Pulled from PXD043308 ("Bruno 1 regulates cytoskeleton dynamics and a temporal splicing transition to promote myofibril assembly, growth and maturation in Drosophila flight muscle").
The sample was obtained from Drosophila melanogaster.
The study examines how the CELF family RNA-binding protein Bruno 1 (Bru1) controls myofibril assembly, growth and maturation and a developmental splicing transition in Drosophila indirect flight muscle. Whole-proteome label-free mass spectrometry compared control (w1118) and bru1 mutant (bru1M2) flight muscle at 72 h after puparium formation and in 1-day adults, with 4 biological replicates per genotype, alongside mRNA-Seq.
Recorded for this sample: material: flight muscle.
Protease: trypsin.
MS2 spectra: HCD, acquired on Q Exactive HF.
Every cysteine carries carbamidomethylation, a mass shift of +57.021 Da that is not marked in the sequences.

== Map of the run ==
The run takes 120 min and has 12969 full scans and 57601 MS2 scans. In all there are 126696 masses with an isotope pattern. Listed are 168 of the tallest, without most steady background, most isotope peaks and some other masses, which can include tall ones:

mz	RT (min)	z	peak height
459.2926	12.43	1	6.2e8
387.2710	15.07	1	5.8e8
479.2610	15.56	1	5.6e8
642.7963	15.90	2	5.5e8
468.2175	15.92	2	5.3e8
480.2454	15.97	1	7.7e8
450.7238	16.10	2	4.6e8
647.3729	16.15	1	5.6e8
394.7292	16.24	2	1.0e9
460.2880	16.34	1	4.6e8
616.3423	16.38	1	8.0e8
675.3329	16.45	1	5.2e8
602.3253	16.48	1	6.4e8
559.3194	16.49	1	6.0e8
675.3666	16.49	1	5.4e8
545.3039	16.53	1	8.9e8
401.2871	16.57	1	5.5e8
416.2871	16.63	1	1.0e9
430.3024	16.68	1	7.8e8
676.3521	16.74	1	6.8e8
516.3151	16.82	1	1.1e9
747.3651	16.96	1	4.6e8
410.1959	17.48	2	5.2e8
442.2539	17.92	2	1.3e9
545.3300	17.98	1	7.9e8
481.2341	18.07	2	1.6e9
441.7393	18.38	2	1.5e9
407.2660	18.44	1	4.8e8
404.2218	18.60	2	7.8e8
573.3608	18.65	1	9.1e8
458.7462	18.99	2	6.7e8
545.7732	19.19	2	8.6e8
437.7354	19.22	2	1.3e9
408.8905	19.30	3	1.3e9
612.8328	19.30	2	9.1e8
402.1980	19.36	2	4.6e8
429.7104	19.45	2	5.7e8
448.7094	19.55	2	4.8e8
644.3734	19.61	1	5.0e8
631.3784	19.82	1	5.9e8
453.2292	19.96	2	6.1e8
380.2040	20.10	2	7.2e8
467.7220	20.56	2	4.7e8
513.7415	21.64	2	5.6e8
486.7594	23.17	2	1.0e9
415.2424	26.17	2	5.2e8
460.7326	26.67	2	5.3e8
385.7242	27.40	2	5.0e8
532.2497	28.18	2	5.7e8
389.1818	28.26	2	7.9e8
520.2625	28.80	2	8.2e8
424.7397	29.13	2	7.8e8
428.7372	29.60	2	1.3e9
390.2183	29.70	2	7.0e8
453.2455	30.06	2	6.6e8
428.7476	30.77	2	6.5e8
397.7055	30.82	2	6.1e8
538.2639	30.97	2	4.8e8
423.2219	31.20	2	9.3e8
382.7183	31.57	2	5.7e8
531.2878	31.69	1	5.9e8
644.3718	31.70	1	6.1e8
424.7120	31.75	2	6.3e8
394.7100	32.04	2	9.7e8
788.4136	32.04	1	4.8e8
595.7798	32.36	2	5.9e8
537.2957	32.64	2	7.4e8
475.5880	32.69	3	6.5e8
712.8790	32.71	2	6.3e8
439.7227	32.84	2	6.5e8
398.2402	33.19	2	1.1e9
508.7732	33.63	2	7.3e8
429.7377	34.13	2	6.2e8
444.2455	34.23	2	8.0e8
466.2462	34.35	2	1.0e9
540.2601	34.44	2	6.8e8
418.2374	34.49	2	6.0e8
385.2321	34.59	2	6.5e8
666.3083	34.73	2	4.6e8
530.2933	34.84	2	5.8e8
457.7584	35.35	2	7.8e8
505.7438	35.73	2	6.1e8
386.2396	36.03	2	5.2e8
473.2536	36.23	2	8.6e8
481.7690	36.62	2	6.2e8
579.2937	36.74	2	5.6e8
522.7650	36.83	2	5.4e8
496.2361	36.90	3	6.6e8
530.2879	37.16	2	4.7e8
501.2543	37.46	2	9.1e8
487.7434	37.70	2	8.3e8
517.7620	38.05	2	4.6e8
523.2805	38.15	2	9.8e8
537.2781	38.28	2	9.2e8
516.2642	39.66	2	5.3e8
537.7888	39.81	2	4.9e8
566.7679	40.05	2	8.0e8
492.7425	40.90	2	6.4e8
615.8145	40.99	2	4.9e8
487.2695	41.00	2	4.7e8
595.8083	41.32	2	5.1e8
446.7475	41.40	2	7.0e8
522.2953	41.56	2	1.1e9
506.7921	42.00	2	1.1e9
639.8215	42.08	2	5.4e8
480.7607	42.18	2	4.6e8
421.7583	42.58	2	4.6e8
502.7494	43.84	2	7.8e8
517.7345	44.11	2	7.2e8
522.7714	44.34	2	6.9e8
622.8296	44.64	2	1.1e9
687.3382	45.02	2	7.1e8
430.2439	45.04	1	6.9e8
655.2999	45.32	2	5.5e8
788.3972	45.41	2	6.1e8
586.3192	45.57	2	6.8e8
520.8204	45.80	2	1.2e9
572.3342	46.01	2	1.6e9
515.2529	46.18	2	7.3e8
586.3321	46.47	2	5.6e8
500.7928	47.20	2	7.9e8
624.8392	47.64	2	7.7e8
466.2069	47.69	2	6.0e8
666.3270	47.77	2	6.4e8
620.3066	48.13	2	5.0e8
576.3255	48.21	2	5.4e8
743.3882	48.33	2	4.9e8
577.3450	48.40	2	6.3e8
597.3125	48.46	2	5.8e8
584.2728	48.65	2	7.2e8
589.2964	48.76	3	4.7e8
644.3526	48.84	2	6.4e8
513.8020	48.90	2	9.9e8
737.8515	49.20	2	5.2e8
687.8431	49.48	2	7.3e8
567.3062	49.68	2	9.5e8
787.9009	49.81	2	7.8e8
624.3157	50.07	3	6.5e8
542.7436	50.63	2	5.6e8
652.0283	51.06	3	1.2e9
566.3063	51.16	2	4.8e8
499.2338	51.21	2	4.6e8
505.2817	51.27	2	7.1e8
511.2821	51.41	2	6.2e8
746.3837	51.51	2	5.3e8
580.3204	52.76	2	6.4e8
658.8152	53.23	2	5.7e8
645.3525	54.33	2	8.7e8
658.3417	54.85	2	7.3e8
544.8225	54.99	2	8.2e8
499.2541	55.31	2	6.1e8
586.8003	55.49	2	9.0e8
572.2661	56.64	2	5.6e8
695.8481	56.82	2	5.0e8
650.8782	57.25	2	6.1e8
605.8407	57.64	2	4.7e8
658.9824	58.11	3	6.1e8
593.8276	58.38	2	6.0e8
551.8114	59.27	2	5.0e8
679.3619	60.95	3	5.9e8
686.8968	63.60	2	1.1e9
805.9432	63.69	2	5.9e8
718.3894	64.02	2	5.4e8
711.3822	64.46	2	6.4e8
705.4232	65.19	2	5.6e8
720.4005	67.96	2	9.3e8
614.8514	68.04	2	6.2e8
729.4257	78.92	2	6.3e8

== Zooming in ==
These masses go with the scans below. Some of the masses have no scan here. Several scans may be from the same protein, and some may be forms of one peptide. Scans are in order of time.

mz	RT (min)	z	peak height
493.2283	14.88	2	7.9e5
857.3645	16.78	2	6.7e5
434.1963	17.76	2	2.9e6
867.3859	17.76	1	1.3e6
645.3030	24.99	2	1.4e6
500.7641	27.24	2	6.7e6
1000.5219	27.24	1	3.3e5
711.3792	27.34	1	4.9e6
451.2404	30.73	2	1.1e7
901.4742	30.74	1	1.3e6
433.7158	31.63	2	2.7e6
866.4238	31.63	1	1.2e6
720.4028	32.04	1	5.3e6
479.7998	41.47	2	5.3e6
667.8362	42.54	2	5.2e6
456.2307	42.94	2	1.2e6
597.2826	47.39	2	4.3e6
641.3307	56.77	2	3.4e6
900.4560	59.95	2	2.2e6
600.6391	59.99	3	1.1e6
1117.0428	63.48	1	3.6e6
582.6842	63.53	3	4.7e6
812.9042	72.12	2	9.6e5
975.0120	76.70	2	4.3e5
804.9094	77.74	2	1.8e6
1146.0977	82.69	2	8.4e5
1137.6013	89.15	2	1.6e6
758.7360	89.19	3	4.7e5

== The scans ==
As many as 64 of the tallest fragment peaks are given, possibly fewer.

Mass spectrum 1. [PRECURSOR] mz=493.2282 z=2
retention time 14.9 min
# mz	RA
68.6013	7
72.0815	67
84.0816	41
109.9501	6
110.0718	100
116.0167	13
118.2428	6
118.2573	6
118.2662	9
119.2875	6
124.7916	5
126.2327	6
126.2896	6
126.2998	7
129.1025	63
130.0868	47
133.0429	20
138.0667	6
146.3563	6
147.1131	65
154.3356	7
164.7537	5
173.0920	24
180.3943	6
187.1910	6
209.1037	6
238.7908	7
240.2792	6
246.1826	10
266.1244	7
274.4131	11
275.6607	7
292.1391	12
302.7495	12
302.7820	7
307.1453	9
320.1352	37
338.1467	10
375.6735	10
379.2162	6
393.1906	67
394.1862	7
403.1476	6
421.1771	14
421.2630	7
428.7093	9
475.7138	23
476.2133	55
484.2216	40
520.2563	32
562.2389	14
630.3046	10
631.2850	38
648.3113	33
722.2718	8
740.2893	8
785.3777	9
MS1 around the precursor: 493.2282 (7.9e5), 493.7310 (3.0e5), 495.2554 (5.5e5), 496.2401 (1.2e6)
Sequences that fit:
1. EAHQNCVK | very strong, 99%
Source protein: Mitochondrial inner membrane protease ATP23 (Dmel\CG5131, Q9VJD0)
Peaks accounted for: 72.08 [immonium V], 84.08 [immonium K-NH3], 110.07 [immonium H], 129.10 [y1-H2O], 130.09 [y1-NH3], 133.04 [immonium C(cam)], 147.11 [y1], 173.09 [a2], 209.10 [internal AH], 246.18 [y2], 266.12 [internal HQ], 320.14 [b3-H2O], 338.15 [b3], 393.19 [y6^2+], 428.71 [y7^2+], 484.22 [precursor-H2O^2+], 520.26 [y4], 562.24 [b5-H2O], 631.29 [y5-NH3], 648.31 [y5], 722.27 [b6-H2O], 785.38 [y6]

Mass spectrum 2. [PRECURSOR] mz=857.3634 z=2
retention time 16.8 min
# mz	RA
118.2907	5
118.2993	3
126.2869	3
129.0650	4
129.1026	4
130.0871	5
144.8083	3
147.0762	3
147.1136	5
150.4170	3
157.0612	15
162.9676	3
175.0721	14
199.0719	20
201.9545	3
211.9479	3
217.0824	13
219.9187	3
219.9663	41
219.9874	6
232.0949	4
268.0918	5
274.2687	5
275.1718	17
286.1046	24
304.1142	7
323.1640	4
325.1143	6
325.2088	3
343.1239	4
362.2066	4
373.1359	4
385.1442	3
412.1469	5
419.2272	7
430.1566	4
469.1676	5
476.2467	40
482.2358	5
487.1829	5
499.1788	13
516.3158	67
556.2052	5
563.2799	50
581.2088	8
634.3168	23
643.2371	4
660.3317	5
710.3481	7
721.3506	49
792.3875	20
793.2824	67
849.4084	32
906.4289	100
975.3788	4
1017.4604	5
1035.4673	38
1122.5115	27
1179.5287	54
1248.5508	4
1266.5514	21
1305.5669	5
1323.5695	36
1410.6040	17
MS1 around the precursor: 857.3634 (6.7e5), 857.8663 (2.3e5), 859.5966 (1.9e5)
Sequences that fit:
1. SSESGSGSEGGASASGGSGAK | very strong, 99%
Source protein: Caseinolytic protease chaperone subunit, isoform C (ClpX, A0A0B4LID7)
Peaks accounted for: 129.07 [internal GA], 129.10 [y1-H2O], 130.09 [y1-NH3], 147.08 [a2], 147.11 [y1], 157.06 [b2-H2O], 175.07 [b2], 199.07 [internal SE-H2O], 217.08 [internal SE], 232.09 [internal SGS], 275.17 [y3], 286.10 [b3-H2O], 304.11 [b3], 362.21 [y4], 373.14 [b4-H2O], 419.23 [y5], 430.16 [b5-H2O], 476.25 [y6], 563.28 [y7], 634.32 [y8], 721.35 [y9], 792.39 [y10], 849.41 [y11], 906.43 [y12], 975.38 [b12-H2O], 1017.46 [y13-H2O], 1035.47 [y13], 1122.51 [y14], 1179.53 [y15], 1248.55 [y16-H2O], 1266.55 [y16], 1305.57 [y17-H2O], 1323.57 [y17], 1410.60 [y18]

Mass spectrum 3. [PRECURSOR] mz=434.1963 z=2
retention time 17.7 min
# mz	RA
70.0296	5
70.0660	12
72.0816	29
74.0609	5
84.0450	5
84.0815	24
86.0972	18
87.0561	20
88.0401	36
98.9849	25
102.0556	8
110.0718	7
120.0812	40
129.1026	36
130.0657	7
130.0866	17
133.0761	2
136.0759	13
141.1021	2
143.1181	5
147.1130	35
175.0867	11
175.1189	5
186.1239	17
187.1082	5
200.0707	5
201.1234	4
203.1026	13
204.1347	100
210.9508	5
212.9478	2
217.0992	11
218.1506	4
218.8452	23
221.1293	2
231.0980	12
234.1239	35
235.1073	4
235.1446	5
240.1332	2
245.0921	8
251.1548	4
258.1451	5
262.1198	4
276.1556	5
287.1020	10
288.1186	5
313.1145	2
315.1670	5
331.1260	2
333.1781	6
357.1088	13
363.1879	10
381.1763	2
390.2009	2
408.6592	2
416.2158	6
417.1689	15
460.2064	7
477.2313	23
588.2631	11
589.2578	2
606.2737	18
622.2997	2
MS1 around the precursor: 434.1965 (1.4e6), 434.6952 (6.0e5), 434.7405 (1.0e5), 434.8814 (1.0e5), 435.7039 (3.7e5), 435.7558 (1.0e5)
Sequences that fit:
1. NFENSEK | very strong, 99%
Source protein: Caseinolytic protease chaperone subunit, isoform C (ClpX, A0A0B4LID7)
Peaks accounted for: 84.05 [immonium E-H2O], 84.08 [immonium K-NH3], 87.06 [a1], 102.06 [immonium E], 120.08 [immonium F], 129.10 [y1-H2O], 130.09 [y1-NH3], 147.11 [y1], 234.12 [a2], 245.09 [b2-NH3], 258.15 [y2-H2O], 262.12 [b2], 276.16 [y2], 313.11 [internal ENS-H2O], 331.13 [internal ENS], 363.19 [y3], 460.21 [y4-NH3], 477.23 [y4], 588.26 [y5-H2O], 606.27 [y5]

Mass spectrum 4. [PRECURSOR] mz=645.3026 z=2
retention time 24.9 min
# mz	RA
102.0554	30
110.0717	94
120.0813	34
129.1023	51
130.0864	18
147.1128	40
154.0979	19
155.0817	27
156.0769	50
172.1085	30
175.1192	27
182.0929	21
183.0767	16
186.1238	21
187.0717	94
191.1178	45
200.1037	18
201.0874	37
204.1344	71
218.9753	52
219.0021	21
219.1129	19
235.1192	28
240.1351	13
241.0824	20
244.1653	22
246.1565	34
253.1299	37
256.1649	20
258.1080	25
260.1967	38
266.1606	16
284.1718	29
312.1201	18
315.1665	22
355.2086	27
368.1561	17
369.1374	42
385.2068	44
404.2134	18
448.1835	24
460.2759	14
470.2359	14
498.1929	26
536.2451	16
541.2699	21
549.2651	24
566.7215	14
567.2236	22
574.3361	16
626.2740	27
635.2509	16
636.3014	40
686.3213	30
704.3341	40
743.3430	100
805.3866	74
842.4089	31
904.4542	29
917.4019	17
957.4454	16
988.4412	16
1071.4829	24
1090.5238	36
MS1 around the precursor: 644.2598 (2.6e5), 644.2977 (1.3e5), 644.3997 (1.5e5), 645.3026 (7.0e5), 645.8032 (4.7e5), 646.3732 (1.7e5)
Sequences that fit:
1. AFNDVGHSSEAR | strong, 90%
Source protein: Cytochrome b5 (CG3566-RB, D2NUJ7)
Peaks accounted for: 102.06 [immonium E], 110.07 [immonium H], 120.08 [immonium F], 175.12 [y1], 191.12 [a2], 219.11 [b2], 246.16 [y2], 448.18 [b4], 536.25 [y10^2+], 549.27 [y5], 686.32 [y6], 743.34 [y7], 842.41 [y8], 957.45 [y9], 1071.48 [y10]

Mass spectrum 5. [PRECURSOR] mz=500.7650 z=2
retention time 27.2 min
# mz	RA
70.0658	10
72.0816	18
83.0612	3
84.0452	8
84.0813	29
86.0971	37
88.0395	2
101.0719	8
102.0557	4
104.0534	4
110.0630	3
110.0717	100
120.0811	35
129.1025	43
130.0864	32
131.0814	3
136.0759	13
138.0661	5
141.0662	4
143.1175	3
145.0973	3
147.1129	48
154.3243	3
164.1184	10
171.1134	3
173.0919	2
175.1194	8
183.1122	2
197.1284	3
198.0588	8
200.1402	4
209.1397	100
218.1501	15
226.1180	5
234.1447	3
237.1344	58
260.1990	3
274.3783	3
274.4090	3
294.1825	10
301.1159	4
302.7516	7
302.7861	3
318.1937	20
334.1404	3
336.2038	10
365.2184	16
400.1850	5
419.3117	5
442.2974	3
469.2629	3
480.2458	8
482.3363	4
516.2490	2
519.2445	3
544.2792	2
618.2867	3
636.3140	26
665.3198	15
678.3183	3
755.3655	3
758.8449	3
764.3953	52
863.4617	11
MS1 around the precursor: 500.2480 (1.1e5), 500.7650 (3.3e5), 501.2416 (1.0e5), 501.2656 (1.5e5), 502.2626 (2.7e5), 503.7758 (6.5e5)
Sequences that fit:
1. HVVGQDFAK | very strong, 99%
Source protein: Caseinolytic protease chaperone subunit, isoform C (ClpX, A0A0B4LID7)
Peaks accounted for: 72.08 [immonium V], 84.05 [immonium Q-NH3], 84.08 [immonium K-NH3], 88.04 [immonium D], 101.07 [immonium Q], 110.07 [immonium H], 120.08 [immonium F], 129.10 [y1-H2O], 130.09 [y1-NH3], 147.11 [y1], 200.14 [y2-H2O], 209.14 [a2], 218.15 [y2], 237.13 [b2], 301.12 [internal GQD], 318.19 [b3-H2O], 334.14 [internal DFA], 336.20 [b3], 365.22 [y3], 400.19 [internal VGQD], 480.25 [y4], 636.31 [b6], 665.32 [y6], 764.40 [y7], 863.46 [y8]

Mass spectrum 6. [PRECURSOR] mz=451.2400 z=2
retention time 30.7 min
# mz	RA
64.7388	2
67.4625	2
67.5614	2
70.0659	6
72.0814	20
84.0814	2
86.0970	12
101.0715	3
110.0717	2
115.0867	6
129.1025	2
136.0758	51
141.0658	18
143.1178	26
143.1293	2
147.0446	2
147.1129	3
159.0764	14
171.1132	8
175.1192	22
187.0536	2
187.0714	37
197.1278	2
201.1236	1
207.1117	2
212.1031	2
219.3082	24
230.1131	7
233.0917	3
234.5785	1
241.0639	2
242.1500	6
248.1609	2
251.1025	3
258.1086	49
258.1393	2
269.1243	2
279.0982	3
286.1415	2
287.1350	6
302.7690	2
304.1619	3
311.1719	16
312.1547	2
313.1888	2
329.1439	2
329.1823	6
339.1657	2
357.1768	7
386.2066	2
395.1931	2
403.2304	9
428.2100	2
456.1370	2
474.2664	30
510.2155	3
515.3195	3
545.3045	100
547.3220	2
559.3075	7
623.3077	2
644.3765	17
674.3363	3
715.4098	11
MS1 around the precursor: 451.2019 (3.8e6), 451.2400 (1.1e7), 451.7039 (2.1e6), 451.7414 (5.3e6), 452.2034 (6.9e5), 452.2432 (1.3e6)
Sequences that fit:
1. ADAVAAVER | very strong, 99%
Source protein: Mitochondrial inner membrane protease ATP23 (Dmel\CG5131, Q9VJD0)
Peaks accounted for: 72.08 [immonium V], 143.12 [internal AV-CO], 159.08 [a2], 171.11 [internal AV], 175.12 [y1], 187.07 [b2], 230.11 [a3], 242.15 [internal AVA], 258.11 [b3], 286.14 [internal DAV], 287.14 [y2-NH3], 304.16 [y2], 313.19 [internal AVAA], 329.18 [a4], 339.17 [b4-H2O], 357.18 [b4], 386.21 [y3-NH3], 403.23 [y3], 428.21 [b5], 474.27 [y4], 545.30 [y5], 644.38 [y6], 715.41 [y7]

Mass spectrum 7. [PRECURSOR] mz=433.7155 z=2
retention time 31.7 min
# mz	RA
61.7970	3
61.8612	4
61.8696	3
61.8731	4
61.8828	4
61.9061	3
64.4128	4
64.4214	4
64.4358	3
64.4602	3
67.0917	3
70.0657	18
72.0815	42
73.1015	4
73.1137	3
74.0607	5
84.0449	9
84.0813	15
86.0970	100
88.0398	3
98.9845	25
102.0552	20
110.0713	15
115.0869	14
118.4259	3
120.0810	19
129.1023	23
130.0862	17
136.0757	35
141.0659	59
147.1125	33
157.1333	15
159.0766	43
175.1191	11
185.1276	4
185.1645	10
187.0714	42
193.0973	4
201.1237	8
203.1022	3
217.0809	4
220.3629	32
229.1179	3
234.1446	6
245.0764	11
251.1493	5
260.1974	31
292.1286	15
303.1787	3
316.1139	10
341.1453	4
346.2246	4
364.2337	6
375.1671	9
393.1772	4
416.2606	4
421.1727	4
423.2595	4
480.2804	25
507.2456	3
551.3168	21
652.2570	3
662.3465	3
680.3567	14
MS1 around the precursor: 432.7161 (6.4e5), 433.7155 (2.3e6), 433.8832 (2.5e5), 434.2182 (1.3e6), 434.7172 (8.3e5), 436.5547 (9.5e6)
Sequences that fit:
1. ADEAGYLK | very strong, 99%
Source protein: IP05065p (Q29QJ2)
Peaks accounted for: 84.04 [immonium E-H2O], 84.08 [immonium K-NH3], 86.10 [immonium L/I], 88.04 [immonium D], 102.06 [immonium E], 129.10 [y1-H2O], 130.09 [y1-NH3], 136.08 [immonium Y], 147.11 [y1], 159.08 [a2], 187.07 [b2], 217.08 [internal DE-CO], 245.08 [internal DE], 260.20 [y2], 292.13 [internal AGY], 316.11 [b3], 421.17 [internal EAGY], 423.26 [y3], 480.28 [y4], 551.32 [y5], 662.35 [y6-H2O], 680.36 [y6]

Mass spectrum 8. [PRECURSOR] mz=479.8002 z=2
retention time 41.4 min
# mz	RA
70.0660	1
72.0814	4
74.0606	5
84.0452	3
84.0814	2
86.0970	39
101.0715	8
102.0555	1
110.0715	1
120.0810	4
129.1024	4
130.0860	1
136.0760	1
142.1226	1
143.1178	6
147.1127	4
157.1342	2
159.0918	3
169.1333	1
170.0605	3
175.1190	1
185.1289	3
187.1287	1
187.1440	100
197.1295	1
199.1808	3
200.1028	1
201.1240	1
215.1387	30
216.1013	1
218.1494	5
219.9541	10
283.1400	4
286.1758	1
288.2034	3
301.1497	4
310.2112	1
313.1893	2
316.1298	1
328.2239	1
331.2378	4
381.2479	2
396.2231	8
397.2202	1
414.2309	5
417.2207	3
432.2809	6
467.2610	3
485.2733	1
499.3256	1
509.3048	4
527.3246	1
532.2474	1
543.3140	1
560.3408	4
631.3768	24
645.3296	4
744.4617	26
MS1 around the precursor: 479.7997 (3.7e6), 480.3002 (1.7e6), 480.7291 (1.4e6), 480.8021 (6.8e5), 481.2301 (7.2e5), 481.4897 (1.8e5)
Sequences that fit:
1. TLIAQTIAK | very strong, 99%
Source protein: Caseinolytic protease chaperone subunit, isoform C (ClpX, A0A0B4LID7)
Peaks accounted for: 74.06 [a1], 84.05 [immonium Q-NH3], 84.08 [immonium K-NH3], 86.10 [immonium L/I], 101.07 [immonium Q], 129.10 [y1-H2O], 130.09 [y1-NH3], 147.11 [y1], 157.13 [internal IA-CO], 185.13 [internal IA], 187.14 [a2], 197.13 [b2-H2O], 200.10 [internal AQ], 201.12 [y2-NH3], 215.14 [b2], 218.15 [y2], 283.14 [internal AQT-H2O], 286.18 [internal TIA], 301.15 [internal AQT], 310.21 [b3-H2O], 313.19 [internal IAQ], 328.22 [b3], 331.24 [y3], 381.25 [b4-H2O], 432.28 [y4], 499.33 [a5], 509.30 [b5-H2O], 527.32 [b5], 543.31 [y5-NH3], 560.34 [y5], 631.38 [y6], 744.46 [y7]

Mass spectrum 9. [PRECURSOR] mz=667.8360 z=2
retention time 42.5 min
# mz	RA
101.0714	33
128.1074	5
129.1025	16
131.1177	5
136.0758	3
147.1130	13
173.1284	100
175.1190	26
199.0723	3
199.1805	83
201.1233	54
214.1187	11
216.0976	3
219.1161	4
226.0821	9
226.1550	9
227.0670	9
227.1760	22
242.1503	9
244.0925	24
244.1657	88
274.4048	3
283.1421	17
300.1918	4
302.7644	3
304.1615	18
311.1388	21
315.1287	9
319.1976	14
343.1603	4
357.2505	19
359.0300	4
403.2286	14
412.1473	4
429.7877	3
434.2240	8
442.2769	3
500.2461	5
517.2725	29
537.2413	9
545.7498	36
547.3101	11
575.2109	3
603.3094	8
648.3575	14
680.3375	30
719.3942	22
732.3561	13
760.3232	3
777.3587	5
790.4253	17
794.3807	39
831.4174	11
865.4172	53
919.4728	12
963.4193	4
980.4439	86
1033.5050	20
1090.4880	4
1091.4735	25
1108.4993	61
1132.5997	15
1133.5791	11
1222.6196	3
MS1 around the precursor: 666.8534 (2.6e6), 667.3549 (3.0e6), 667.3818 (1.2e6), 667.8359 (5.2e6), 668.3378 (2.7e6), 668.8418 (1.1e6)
Sequences that fit:
1. LLQDANYNVER | very strong, 99%
Source protein: Caseinolytic protease chaperone subunit, isoform C (ClpX, A0A0B4LID7)
Peaks accounted for: 101.07 [immonium Q], 136.08 [immonium Y], 175.12 [y1], 199.18 [a2], 214.12 [internal NV], 216.10 [internal QD-CO], 227.18 [b2], 242.15 [internal LQ], 244.09 [internal QD], 304.16 [y2], 315.13 [internal QDA], 343.16 [internal NVE], 403.23 [y3], 500.25 [y4-NH3], 517.27 [y4], 545.75 [y9-H2O^2+], 680.34 [y5], 777.36 [y6-NH3], 794.38 [y6], 865.42 [y7], 963.42 [y8-NH3], 980.44 [y8], 1090.49 [y9-H2O], 1091.47 [y9-NH3], 1108.50 [y9]

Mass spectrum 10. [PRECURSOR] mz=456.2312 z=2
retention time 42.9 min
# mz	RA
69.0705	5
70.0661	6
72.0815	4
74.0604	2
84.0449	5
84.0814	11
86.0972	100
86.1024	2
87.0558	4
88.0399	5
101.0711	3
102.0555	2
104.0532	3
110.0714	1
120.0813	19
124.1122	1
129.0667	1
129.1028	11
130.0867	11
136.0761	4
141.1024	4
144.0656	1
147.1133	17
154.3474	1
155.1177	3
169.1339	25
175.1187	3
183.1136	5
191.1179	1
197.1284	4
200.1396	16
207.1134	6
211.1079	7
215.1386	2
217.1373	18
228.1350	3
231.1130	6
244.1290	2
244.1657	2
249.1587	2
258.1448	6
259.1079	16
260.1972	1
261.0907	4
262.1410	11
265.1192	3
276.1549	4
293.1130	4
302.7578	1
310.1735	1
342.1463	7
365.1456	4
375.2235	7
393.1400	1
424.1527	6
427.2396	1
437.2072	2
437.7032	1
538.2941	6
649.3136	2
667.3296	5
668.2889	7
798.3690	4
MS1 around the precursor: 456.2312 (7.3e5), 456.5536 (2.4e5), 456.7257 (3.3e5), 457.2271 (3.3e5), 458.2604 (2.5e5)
Sequences that fit:
1. IMEYLDK | very strong, 99%
Source protein: Caseinolytic protease chaperone subunit, isoform C (ClpX, A0A0B4LID7)
Peaks accounted for: 84.04 [immonium E-H2O], 84.08 [immonium K-NH3], 86.10 [immonium L/I], 88.04 [immonium D], 102.06 [immonium E], 104.05 [immonium M], 129.10 [y1-H2O], 130.09 [y1-NH3], 136.08 [immonium Y], 147.11 [y1], 217.14 [a2], 244.13 [y2-H2O], 261.09 [internal ME], 262.14 [y2], 265.12 [internal EY-CO], 293.11 [internal EY], 375.22 [y3], 424.15 [internal MEY], 538.29 [y4], 649.31 [y5-H2O], 667.33 [y5], 798.37 [y6]

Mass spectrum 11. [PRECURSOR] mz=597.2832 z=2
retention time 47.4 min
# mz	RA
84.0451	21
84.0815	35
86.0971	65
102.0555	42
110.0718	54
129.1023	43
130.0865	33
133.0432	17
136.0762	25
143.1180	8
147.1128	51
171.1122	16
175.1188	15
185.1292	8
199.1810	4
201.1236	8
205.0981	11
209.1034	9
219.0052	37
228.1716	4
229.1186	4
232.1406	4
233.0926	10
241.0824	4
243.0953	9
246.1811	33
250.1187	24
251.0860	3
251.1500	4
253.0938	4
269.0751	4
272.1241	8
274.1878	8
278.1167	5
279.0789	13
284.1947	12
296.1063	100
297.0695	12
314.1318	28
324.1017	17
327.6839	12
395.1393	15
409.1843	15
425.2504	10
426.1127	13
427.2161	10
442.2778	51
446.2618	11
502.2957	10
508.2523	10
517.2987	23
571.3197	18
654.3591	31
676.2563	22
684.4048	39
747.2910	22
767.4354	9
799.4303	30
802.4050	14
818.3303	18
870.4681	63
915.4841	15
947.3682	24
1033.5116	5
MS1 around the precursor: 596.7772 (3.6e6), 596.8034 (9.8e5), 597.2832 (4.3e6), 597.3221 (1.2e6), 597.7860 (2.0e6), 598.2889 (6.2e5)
Sequences that fit:
1. CYADLEPIGR | very strong, 99%
Source protein: Mitochondrial inner membrane protease ATP23 (Dmel\CG5131, Q9VJD0)
Peaks accounted for: 84.05 [immonium E-H2O], 86.10 [immonium L/I], 102.06 [immonium E], 133.04 [a1], 136.08 [immonium Y], 175.12 [y1], 232.14 [y2], 296.11 [a2], 324.10 [b2], 395.14 [b3], 425.25 [y4-NH3], 442.28 [y4], 571.32 [y5], 684.40 [y6], 799.43 [y7], 870.47 [y8]

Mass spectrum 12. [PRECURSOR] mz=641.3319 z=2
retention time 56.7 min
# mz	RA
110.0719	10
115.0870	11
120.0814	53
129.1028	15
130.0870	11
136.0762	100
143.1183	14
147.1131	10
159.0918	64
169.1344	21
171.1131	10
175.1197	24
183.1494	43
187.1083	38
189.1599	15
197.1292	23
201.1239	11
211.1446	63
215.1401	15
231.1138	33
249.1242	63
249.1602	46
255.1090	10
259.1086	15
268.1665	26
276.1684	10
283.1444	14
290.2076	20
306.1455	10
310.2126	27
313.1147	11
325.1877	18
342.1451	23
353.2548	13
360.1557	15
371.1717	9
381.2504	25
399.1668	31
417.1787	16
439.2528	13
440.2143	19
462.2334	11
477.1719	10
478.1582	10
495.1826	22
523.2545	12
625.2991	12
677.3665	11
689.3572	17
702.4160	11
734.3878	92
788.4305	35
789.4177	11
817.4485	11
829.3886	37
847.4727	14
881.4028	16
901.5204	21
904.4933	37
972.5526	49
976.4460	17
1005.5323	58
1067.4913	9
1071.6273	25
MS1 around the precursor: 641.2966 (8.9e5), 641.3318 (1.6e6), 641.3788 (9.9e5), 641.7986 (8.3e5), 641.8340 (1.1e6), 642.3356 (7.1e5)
Sequences that fit: not identified

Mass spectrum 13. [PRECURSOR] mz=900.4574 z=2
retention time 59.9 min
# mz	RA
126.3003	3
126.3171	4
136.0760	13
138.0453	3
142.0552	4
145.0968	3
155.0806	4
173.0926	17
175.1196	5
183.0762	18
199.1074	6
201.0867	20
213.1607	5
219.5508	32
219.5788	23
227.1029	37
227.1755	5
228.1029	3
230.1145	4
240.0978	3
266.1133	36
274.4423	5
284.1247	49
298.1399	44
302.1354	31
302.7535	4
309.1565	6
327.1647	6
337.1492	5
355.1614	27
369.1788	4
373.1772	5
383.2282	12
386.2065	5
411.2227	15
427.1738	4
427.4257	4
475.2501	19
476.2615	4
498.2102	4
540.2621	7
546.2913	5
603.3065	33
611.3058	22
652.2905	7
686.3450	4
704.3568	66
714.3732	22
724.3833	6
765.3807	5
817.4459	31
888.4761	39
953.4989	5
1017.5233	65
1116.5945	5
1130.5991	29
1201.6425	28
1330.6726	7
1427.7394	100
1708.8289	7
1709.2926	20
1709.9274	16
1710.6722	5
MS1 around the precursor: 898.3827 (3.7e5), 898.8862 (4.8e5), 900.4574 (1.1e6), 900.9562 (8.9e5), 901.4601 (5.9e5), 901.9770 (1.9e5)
Sequences that fit:
1. EATAPEAIEAITGAAQEK | very strong, 99%
Source protein: Mitochondrial inner membrane protease ATP23 (Dmel\CG5131, Q9VJD0)
Peaks accounted for: 173.09 [a2], 183.08 [b2-H2O], 199.11 [internal PE-CO], 201.09 [b2], 227.10 [internal PE], 230.11 [internal TGA], 284.12 [b3-H2O], 298.14 [internal APE], 302.14 [b3], 355.16 [b4-H2O], 369.18 [internal APEA], 373.18 [b4], 386.21 [y3-H2O], 411.22 [internal PEAI], 475.25 [y4], 546.29 [y5], 603.31 [y6], 611.31 [internal PEAIEA], 652.29 [b7-H2O], 686.35 [y7-H2O], 704.36 [y7], 714.37 [y14^2+], 765.38 [b8-H2O], 817.45 [y8], 888.48 [y9], 1017.52 [y10], 1130.60 [y11], 1201.64 [y12], 1330.67 [y13], 1427.74 [y14]

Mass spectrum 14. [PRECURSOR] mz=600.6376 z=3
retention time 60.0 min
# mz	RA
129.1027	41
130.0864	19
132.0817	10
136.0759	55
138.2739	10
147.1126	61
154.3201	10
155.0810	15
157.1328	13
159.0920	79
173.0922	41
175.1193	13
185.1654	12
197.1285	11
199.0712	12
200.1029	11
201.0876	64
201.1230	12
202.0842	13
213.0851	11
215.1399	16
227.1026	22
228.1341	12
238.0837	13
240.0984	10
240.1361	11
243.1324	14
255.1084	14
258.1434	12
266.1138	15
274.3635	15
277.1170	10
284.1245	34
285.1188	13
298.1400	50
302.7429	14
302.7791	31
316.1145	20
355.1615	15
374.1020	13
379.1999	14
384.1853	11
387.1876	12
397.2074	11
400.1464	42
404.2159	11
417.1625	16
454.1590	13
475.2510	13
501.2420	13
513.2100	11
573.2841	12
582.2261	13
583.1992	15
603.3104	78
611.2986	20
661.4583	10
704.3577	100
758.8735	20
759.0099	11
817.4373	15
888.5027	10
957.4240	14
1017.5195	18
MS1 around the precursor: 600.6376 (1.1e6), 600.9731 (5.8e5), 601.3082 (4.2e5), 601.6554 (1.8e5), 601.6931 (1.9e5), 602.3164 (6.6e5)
The same neutral mass as scan 13, at another charge and at about the same time. The peaks in common include that scan's b2, y4, y6, y7, y8 and y10.
Sequences that fit:
1. EATAPEAIEAITGAAQEK | strong, 90%
Source protein: Mitochondrial inner membrane protease ATP23 (Dmel\CG5131, Q9VJD0)
Peaks accounted for: 129.10 [y1-H2O], 130.09 [y1-NH3], 147.11 [y1], 173.09 [a2], 200.10 [internal GAA], 201.09 [b2], 258.14 [y2-H2O], 284.12 [b3-H2O], 298.14 [internal APE], 355.16 [b4-H2O], 387.19 [y3-NH3], 404.22 [y3], 475.25 [y4], 603.31 [y6], 704.36 [y7], 817.44 [y8], 1017.52 [y10]

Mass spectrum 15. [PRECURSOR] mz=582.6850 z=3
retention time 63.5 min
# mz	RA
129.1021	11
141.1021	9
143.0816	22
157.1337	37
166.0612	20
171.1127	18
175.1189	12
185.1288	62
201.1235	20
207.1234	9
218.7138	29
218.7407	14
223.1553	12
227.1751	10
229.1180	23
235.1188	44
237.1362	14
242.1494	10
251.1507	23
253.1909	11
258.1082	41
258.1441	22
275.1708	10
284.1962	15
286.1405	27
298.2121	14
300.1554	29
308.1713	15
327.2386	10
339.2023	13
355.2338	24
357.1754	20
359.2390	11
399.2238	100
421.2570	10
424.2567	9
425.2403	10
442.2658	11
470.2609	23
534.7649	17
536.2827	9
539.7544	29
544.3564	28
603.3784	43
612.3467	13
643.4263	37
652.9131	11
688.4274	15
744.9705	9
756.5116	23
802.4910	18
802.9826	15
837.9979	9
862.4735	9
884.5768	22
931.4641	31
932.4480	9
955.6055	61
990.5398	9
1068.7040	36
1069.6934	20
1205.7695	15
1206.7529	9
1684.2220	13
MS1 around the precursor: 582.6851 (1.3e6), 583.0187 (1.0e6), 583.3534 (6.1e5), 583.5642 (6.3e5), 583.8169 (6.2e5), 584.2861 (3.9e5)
Sequences that fit: no peptide assigned

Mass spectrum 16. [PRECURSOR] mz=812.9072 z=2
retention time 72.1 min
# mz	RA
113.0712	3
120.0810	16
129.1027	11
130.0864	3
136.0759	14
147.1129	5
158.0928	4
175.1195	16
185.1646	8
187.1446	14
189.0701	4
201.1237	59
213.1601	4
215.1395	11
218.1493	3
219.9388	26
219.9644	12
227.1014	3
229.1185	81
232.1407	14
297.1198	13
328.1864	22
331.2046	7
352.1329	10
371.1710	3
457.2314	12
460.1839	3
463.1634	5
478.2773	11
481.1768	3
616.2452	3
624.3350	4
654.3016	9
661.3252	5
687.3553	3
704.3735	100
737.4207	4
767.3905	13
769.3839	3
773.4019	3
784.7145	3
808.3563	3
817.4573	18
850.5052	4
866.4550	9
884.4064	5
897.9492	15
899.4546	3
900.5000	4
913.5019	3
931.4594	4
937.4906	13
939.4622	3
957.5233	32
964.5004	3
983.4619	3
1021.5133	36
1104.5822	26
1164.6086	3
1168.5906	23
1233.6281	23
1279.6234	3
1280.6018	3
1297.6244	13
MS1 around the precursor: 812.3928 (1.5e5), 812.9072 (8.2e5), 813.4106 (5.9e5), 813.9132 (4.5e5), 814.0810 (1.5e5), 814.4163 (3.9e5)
Sequences that fit:
1. DLVEFGM[+15.9949]IPEFVGR | very strong, 99%
Source protein: Caseinolytic protease chaperone subunit, isoform C (ClpX, A0A0B4LID7)
Peaks accounted for: 120.08 [immonium F], 158.09 [y1-NH3], 175.12 [y1], 185.16 [internal LV-CO], 201.12 [a2], 213.16 [internal LV], 227.10 [internal PE], 229.12 [b2], 232.14 [y2], 328.19 [b3], 352.13 [internal FGM[+15.9949]], 457.23 [b4], 478.28 [y4], 481.18 [internal EFGM[+15.9949]], 661.33 [b6], 704.37 [y6], 808.36 [b7], 817.46 [y7], 900.50 [y8-CH4SO], 964.50 [y8], 1021.51 [y9], 1104.58 [y10-CH4SO], 1168.59 [y10], 1233.63 [y11-CH4SO], 1279.62 [y11-H2O], 1280.60 [y11-NH3], 1297.62 [y11]

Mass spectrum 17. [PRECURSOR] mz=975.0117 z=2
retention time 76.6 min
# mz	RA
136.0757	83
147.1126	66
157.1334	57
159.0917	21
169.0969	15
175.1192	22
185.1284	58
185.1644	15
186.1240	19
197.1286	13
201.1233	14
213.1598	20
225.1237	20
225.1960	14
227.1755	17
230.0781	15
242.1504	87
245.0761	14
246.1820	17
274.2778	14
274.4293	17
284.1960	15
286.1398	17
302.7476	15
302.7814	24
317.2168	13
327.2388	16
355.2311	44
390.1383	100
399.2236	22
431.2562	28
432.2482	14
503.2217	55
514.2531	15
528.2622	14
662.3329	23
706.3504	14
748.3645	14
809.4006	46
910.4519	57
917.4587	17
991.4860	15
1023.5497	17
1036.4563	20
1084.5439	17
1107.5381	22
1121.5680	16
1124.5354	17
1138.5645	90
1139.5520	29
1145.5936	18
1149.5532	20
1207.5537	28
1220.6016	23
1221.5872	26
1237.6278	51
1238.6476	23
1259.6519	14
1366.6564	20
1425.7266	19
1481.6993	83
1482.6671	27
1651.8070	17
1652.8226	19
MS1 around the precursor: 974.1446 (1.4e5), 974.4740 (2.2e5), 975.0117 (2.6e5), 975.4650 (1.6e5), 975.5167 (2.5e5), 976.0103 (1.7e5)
Sequences that fit:
1. ALLGLDEVDLTFTEDAVK | very strong, 99%
Source protein: Caseinolytic protease chaperone subunit, isoform C (ClpX, A0A0B4LID7)
Peaks accounted for: 147.11 [y1], 157.13 [a2], 185.13 [b2], 246.18 [y2], 284.20 [internal LLG], 286.14 [internal GLD], 317.22 [y3], 327.24 [a4], 355.23 [b4], 399.22 [internal LGLD], 432.25 [y4], 662.33 [y6], 809.40 [y7], 910.45 [y8], 1023.55 [y9], 1138.56 [y10], 1220.60 [y11-NH3], 1237.63 [y11], 1366.66 [y12], 1481.70 [y13], 1651.81 [y15], 1652.82 [y15 13C]

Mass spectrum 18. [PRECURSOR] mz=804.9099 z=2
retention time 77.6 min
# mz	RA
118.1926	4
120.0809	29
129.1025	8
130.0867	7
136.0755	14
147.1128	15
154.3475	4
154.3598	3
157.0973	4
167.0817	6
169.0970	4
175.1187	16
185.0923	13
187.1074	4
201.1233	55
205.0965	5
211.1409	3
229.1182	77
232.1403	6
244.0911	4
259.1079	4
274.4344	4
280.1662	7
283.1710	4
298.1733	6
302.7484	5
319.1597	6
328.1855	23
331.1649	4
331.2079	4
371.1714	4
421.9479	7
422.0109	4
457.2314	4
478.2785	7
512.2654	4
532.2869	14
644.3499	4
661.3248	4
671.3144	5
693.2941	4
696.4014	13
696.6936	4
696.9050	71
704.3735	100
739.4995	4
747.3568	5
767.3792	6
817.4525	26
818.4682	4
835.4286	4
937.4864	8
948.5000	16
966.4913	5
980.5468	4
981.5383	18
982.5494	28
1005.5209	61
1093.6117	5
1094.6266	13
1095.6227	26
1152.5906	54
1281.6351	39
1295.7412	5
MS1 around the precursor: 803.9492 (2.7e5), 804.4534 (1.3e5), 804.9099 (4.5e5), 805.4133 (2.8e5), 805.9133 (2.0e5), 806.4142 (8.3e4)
Against scan 16, the neutral mass is about 15.99 Da lighter. The peaks in common include that scan's b3, b4, b6, y1, y2, y4, y6 and y7. Moved by the same mass: that scan's y8 to 948.50, y9 to 1005.52, y10 to 1152.59, y11 to 1281.64.
Sequences that fit:
1. DLVEFGMIPEFVGR | very strong, 99%
Source protein: Caseinolytic protease chaperone subunit, isoform C (ClpX, A0A0B4LID7)
Peaks accounted for: 120.08 [immonium F], 129.10 [internal VG-CO], 157.10 [internal VG], 175.12 [y1], 201.12 [a2], 205.10 [internal FG], 229.12 [b2], 232.14 [y2], 328.19 [b3], 331.21 [y3], 457.23 [b4], 478.28 [y4], 661.32 [b6], 704.37 [y6], 817.45 [y7], 948.50 [y8], 1005.52 [y9], 1152.59 [y10], 1281.64 [y11]

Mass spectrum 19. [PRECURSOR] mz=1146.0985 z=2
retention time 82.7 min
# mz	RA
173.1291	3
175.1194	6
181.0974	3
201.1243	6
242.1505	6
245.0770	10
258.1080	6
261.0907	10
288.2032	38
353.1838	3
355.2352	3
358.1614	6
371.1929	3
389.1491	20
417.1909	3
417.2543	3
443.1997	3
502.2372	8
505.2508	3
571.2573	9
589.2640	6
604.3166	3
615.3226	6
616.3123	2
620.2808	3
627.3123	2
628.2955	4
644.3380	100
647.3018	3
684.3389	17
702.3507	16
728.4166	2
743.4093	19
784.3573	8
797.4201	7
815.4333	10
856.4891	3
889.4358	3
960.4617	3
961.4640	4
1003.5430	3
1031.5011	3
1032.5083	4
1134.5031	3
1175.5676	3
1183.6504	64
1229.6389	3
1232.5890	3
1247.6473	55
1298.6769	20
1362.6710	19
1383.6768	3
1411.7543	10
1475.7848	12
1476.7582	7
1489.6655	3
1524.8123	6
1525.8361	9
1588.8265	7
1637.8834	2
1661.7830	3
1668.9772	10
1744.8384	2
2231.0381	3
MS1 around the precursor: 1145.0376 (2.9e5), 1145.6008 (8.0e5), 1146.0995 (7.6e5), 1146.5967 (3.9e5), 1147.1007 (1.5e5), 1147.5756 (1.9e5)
Sequences that fit:
1. SIMEQLLLDPM[+15.9949]FIVPGSDIR with an M+1 precursor | very strong, 98%
Source protein: Caseinolytic protease chaperone subunit, isoform C (ClpX, A0A0B4LID7)
Peaks accounted for: 173.13 [a2], 175.12 [y1], 201.12 [b2], 242.15 [internal QL], 258.11 [internal EQ], 261.09 [internal ME], 288.20 [y2], 353.18 [internal EQL-H2O], 355.24 [internal QLL], 371.19 [internal EQL], 389.15 [internal MEQ], 443.20 [b4-H2O], 502.24 [internal IMEQ], 505.25 [internal PM[+15.9949]FI], 571.26 [b5-H2O], 589.26 [b5], 604.32 [internal PM[+15.9949]FIV], 615.32 [y11-H2O^2+], 627.31 [y6-NH3], 644.34 [y6], 684.34 [b6-H2O], 702.35 [b6], 743.41 [y7], 797.42 [b7-H2O], 815.43 [b7], 856.49 [y8], 1183.65 [y11-CH4SO], 1229.64 [y11-H2O], 1247.65 [y11], 1298.68 [y12-CH4SO], 1362.67 [y12], 1411.75 [y13-CH4SO], 1588.83 [y14]

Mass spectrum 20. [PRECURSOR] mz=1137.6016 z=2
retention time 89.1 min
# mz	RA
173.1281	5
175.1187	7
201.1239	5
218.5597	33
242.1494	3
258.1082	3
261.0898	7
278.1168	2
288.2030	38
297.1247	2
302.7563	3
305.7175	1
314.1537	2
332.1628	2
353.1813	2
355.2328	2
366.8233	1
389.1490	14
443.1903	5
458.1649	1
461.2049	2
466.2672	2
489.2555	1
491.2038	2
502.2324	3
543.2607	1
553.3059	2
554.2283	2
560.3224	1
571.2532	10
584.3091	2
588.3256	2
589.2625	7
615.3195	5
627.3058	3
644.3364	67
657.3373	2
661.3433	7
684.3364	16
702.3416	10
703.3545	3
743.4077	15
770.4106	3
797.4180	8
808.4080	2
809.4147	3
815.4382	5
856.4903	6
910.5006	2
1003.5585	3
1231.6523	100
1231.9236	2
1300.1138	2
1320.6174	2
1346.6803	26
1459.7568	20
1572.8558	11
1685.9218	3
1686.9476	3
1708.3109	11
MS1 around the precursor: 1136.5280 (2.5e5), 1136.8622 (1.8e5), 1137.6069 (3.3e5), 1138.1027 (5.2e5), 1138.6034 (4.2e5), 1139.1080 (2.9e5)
Sequences that fit:
1. SIMEQLLLDPMFIVPGSDIR | very strong, 99%
Source protein: Caseinolytic protease chaperone subunit, isoform C (ClpX, A0A0B4LID7)
Peaks accounted for: 173.13 [a2], 175.12 [y1], 201.12 [b2], 242.15 [internal QL], 258.11 [internal EQ], 261.09 [internal ME], 288.20 [y2], 314.15 [b3-H2O], 332.16 [b3], 355.23 [internal QLL], 389.15 [internal MEQ], 443.19 [b4-H2O], 461.20 [b4], 489.26 [internal PMFI], 502.23 [internal IMEQ], 571.25 [b5-H2O], 588.33 [internal PMFIV], 589.26 [b5], 627.31 [y6-NH3], 644.34 [y6], 684.34 [b6-H2O], 702.34 [b6], 743.41 [y7], 797.42 [b7-H2O], 815.44 [b7], 856.49 [y8], 910.50 [b8-H2O], 1003.56 [y9], 1231.65 [y11], 1346.68 [y12], 1459.76 [y13], 1572.86 [y14], 1685.92 [y15]

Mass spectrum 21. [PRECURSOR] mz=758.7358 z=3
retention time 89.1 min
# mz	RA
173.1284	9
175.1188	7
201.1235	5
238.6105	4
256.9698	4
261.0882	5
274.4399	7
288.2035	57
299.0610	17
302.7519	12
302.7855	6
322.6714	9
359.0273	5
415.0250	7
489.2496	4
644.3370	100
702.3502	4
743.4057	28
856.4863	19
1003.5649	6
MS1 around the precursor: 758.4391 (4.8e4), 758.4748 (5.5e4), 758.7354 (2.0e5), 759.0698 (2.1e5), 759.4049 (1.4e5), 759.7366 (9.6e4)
Same neutral mass as scan 20, in a different charge state and at about the same time. The peaks in common include that scan's b2, b6, y1, y2, y6, y7, y8 and y9.
Sequences that fit:
1. SIMEQLLLDPMFIVPGSDIR | strong, 90%
Source protein: Caseinolytic protease chaperone subunit, isoform C (ClpX, A0A0B4LID7)
Peaks accounted for: 173.13 [a2], 175.12 [y1], 201.12 [b2], 261.09 [internal ME], 288.20 [y2], 322.67 [y6^2+], 644.34 [y6], 702.35 [b6], 743.41 [y7], 856.49 [y8], 1003.56 [y9]

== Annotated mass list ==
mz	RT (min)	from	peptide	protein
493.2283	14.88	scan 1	EAHQNCVK	Mitochondrial inner membrane protease ATP23 (Q9VJD0)
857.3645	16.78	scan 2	SSESGSGSEGGASASGGSGAK	ClpX
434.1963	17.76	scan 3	NFENSEK	ClpX
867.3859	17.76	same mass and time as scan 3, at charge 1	NFENSEK	ClpX
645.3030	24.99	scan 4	AFNDVGHSSEAR	Cytochrome b5 (D2NUJ7)
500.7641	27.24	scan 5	HVVGQDFAK	ClpX
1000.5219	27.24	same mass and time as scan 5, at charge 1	HVVGQDFAK	ClpX
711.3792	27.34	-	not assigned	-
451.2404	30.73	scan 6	ADAVAAVER	Mitochondrial inner membrane protease ATP23 (Q9VJD0)
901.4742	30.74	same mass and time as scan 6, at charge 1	ADAVAAVER	Mitochondrial inner membrane protease ATP23 (Q9VJD0)
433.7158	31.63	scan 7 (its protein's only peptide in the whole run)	ADEAGYLK	IP05065p (Q29QJ2) (rests on one peptide)
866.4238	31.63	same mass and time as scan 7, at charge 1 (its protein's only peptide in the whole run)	ADEAGYLK	IP05065p (Q29QJ2) (rests on one peptide)
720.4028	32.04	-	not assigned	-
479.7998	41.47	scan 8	TLIAQTIAK	ClpX
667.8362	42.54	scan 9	LLQDANYNVER	ClpX
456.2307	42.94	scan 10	IMEYLDK	ClpX
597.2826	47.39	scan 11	CYADLEPIGR	Mitochondrial inner membrane protease ATP23 (Q9VJD0)
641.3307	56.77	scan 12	not assigned	-
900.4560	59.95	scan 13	EATAPEAIEAITGAAQEK	Mitochondrial inner membrane protease ATP23 (Q9VJD0)
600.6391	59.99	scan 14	EATAPEAIEAITGAAQEK	Mitochondrial inner membrane protease ATP23 (Q9VJD0)
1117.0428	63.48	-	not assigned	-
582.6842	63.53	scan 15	not assigned	-
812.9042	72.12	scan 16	DLVEFGM[+15.9949]IPEFVGR	ClpX
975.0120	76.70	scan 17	ALLGLDEVDLTFTEDAVK	ClpX
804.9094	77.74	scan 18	DLVEFGMIPEFVGR	ClpX
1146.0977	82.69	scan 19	SIMEQLLLDPM[+15.9949]FIVPGSDIR with an M+1 precursor	ClpX
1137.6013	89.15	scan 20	SIMEQLLLDPMFIVPGSDIR	ClpX
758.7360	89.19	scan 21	SIMEQLLLDPMFIVPGSDIR	ClpX

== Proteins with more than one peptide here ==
- Scans 1, 6, 11, 13 and 14: 4 peptides of Mitochondrial inner membrane protease ATP23 (Dmel\CG5131, Q9VJD0). These scans cover residues 11-28, 214-221, 237-245 and 250-259 of its 283 residues.
- Scans 2, 3, 5, 8, 9, 10, 16, 17, 18, 19, 20 and 21: 9 peptides of Caseinolytic protease chaperone subunit, isoform C (ClpX, A0A0B4LID7). These scans cover residues 88-108, 195-210, 341-349, 380-390, 521-534, 566-583, 601-620 and 662-668 of its 679 residues.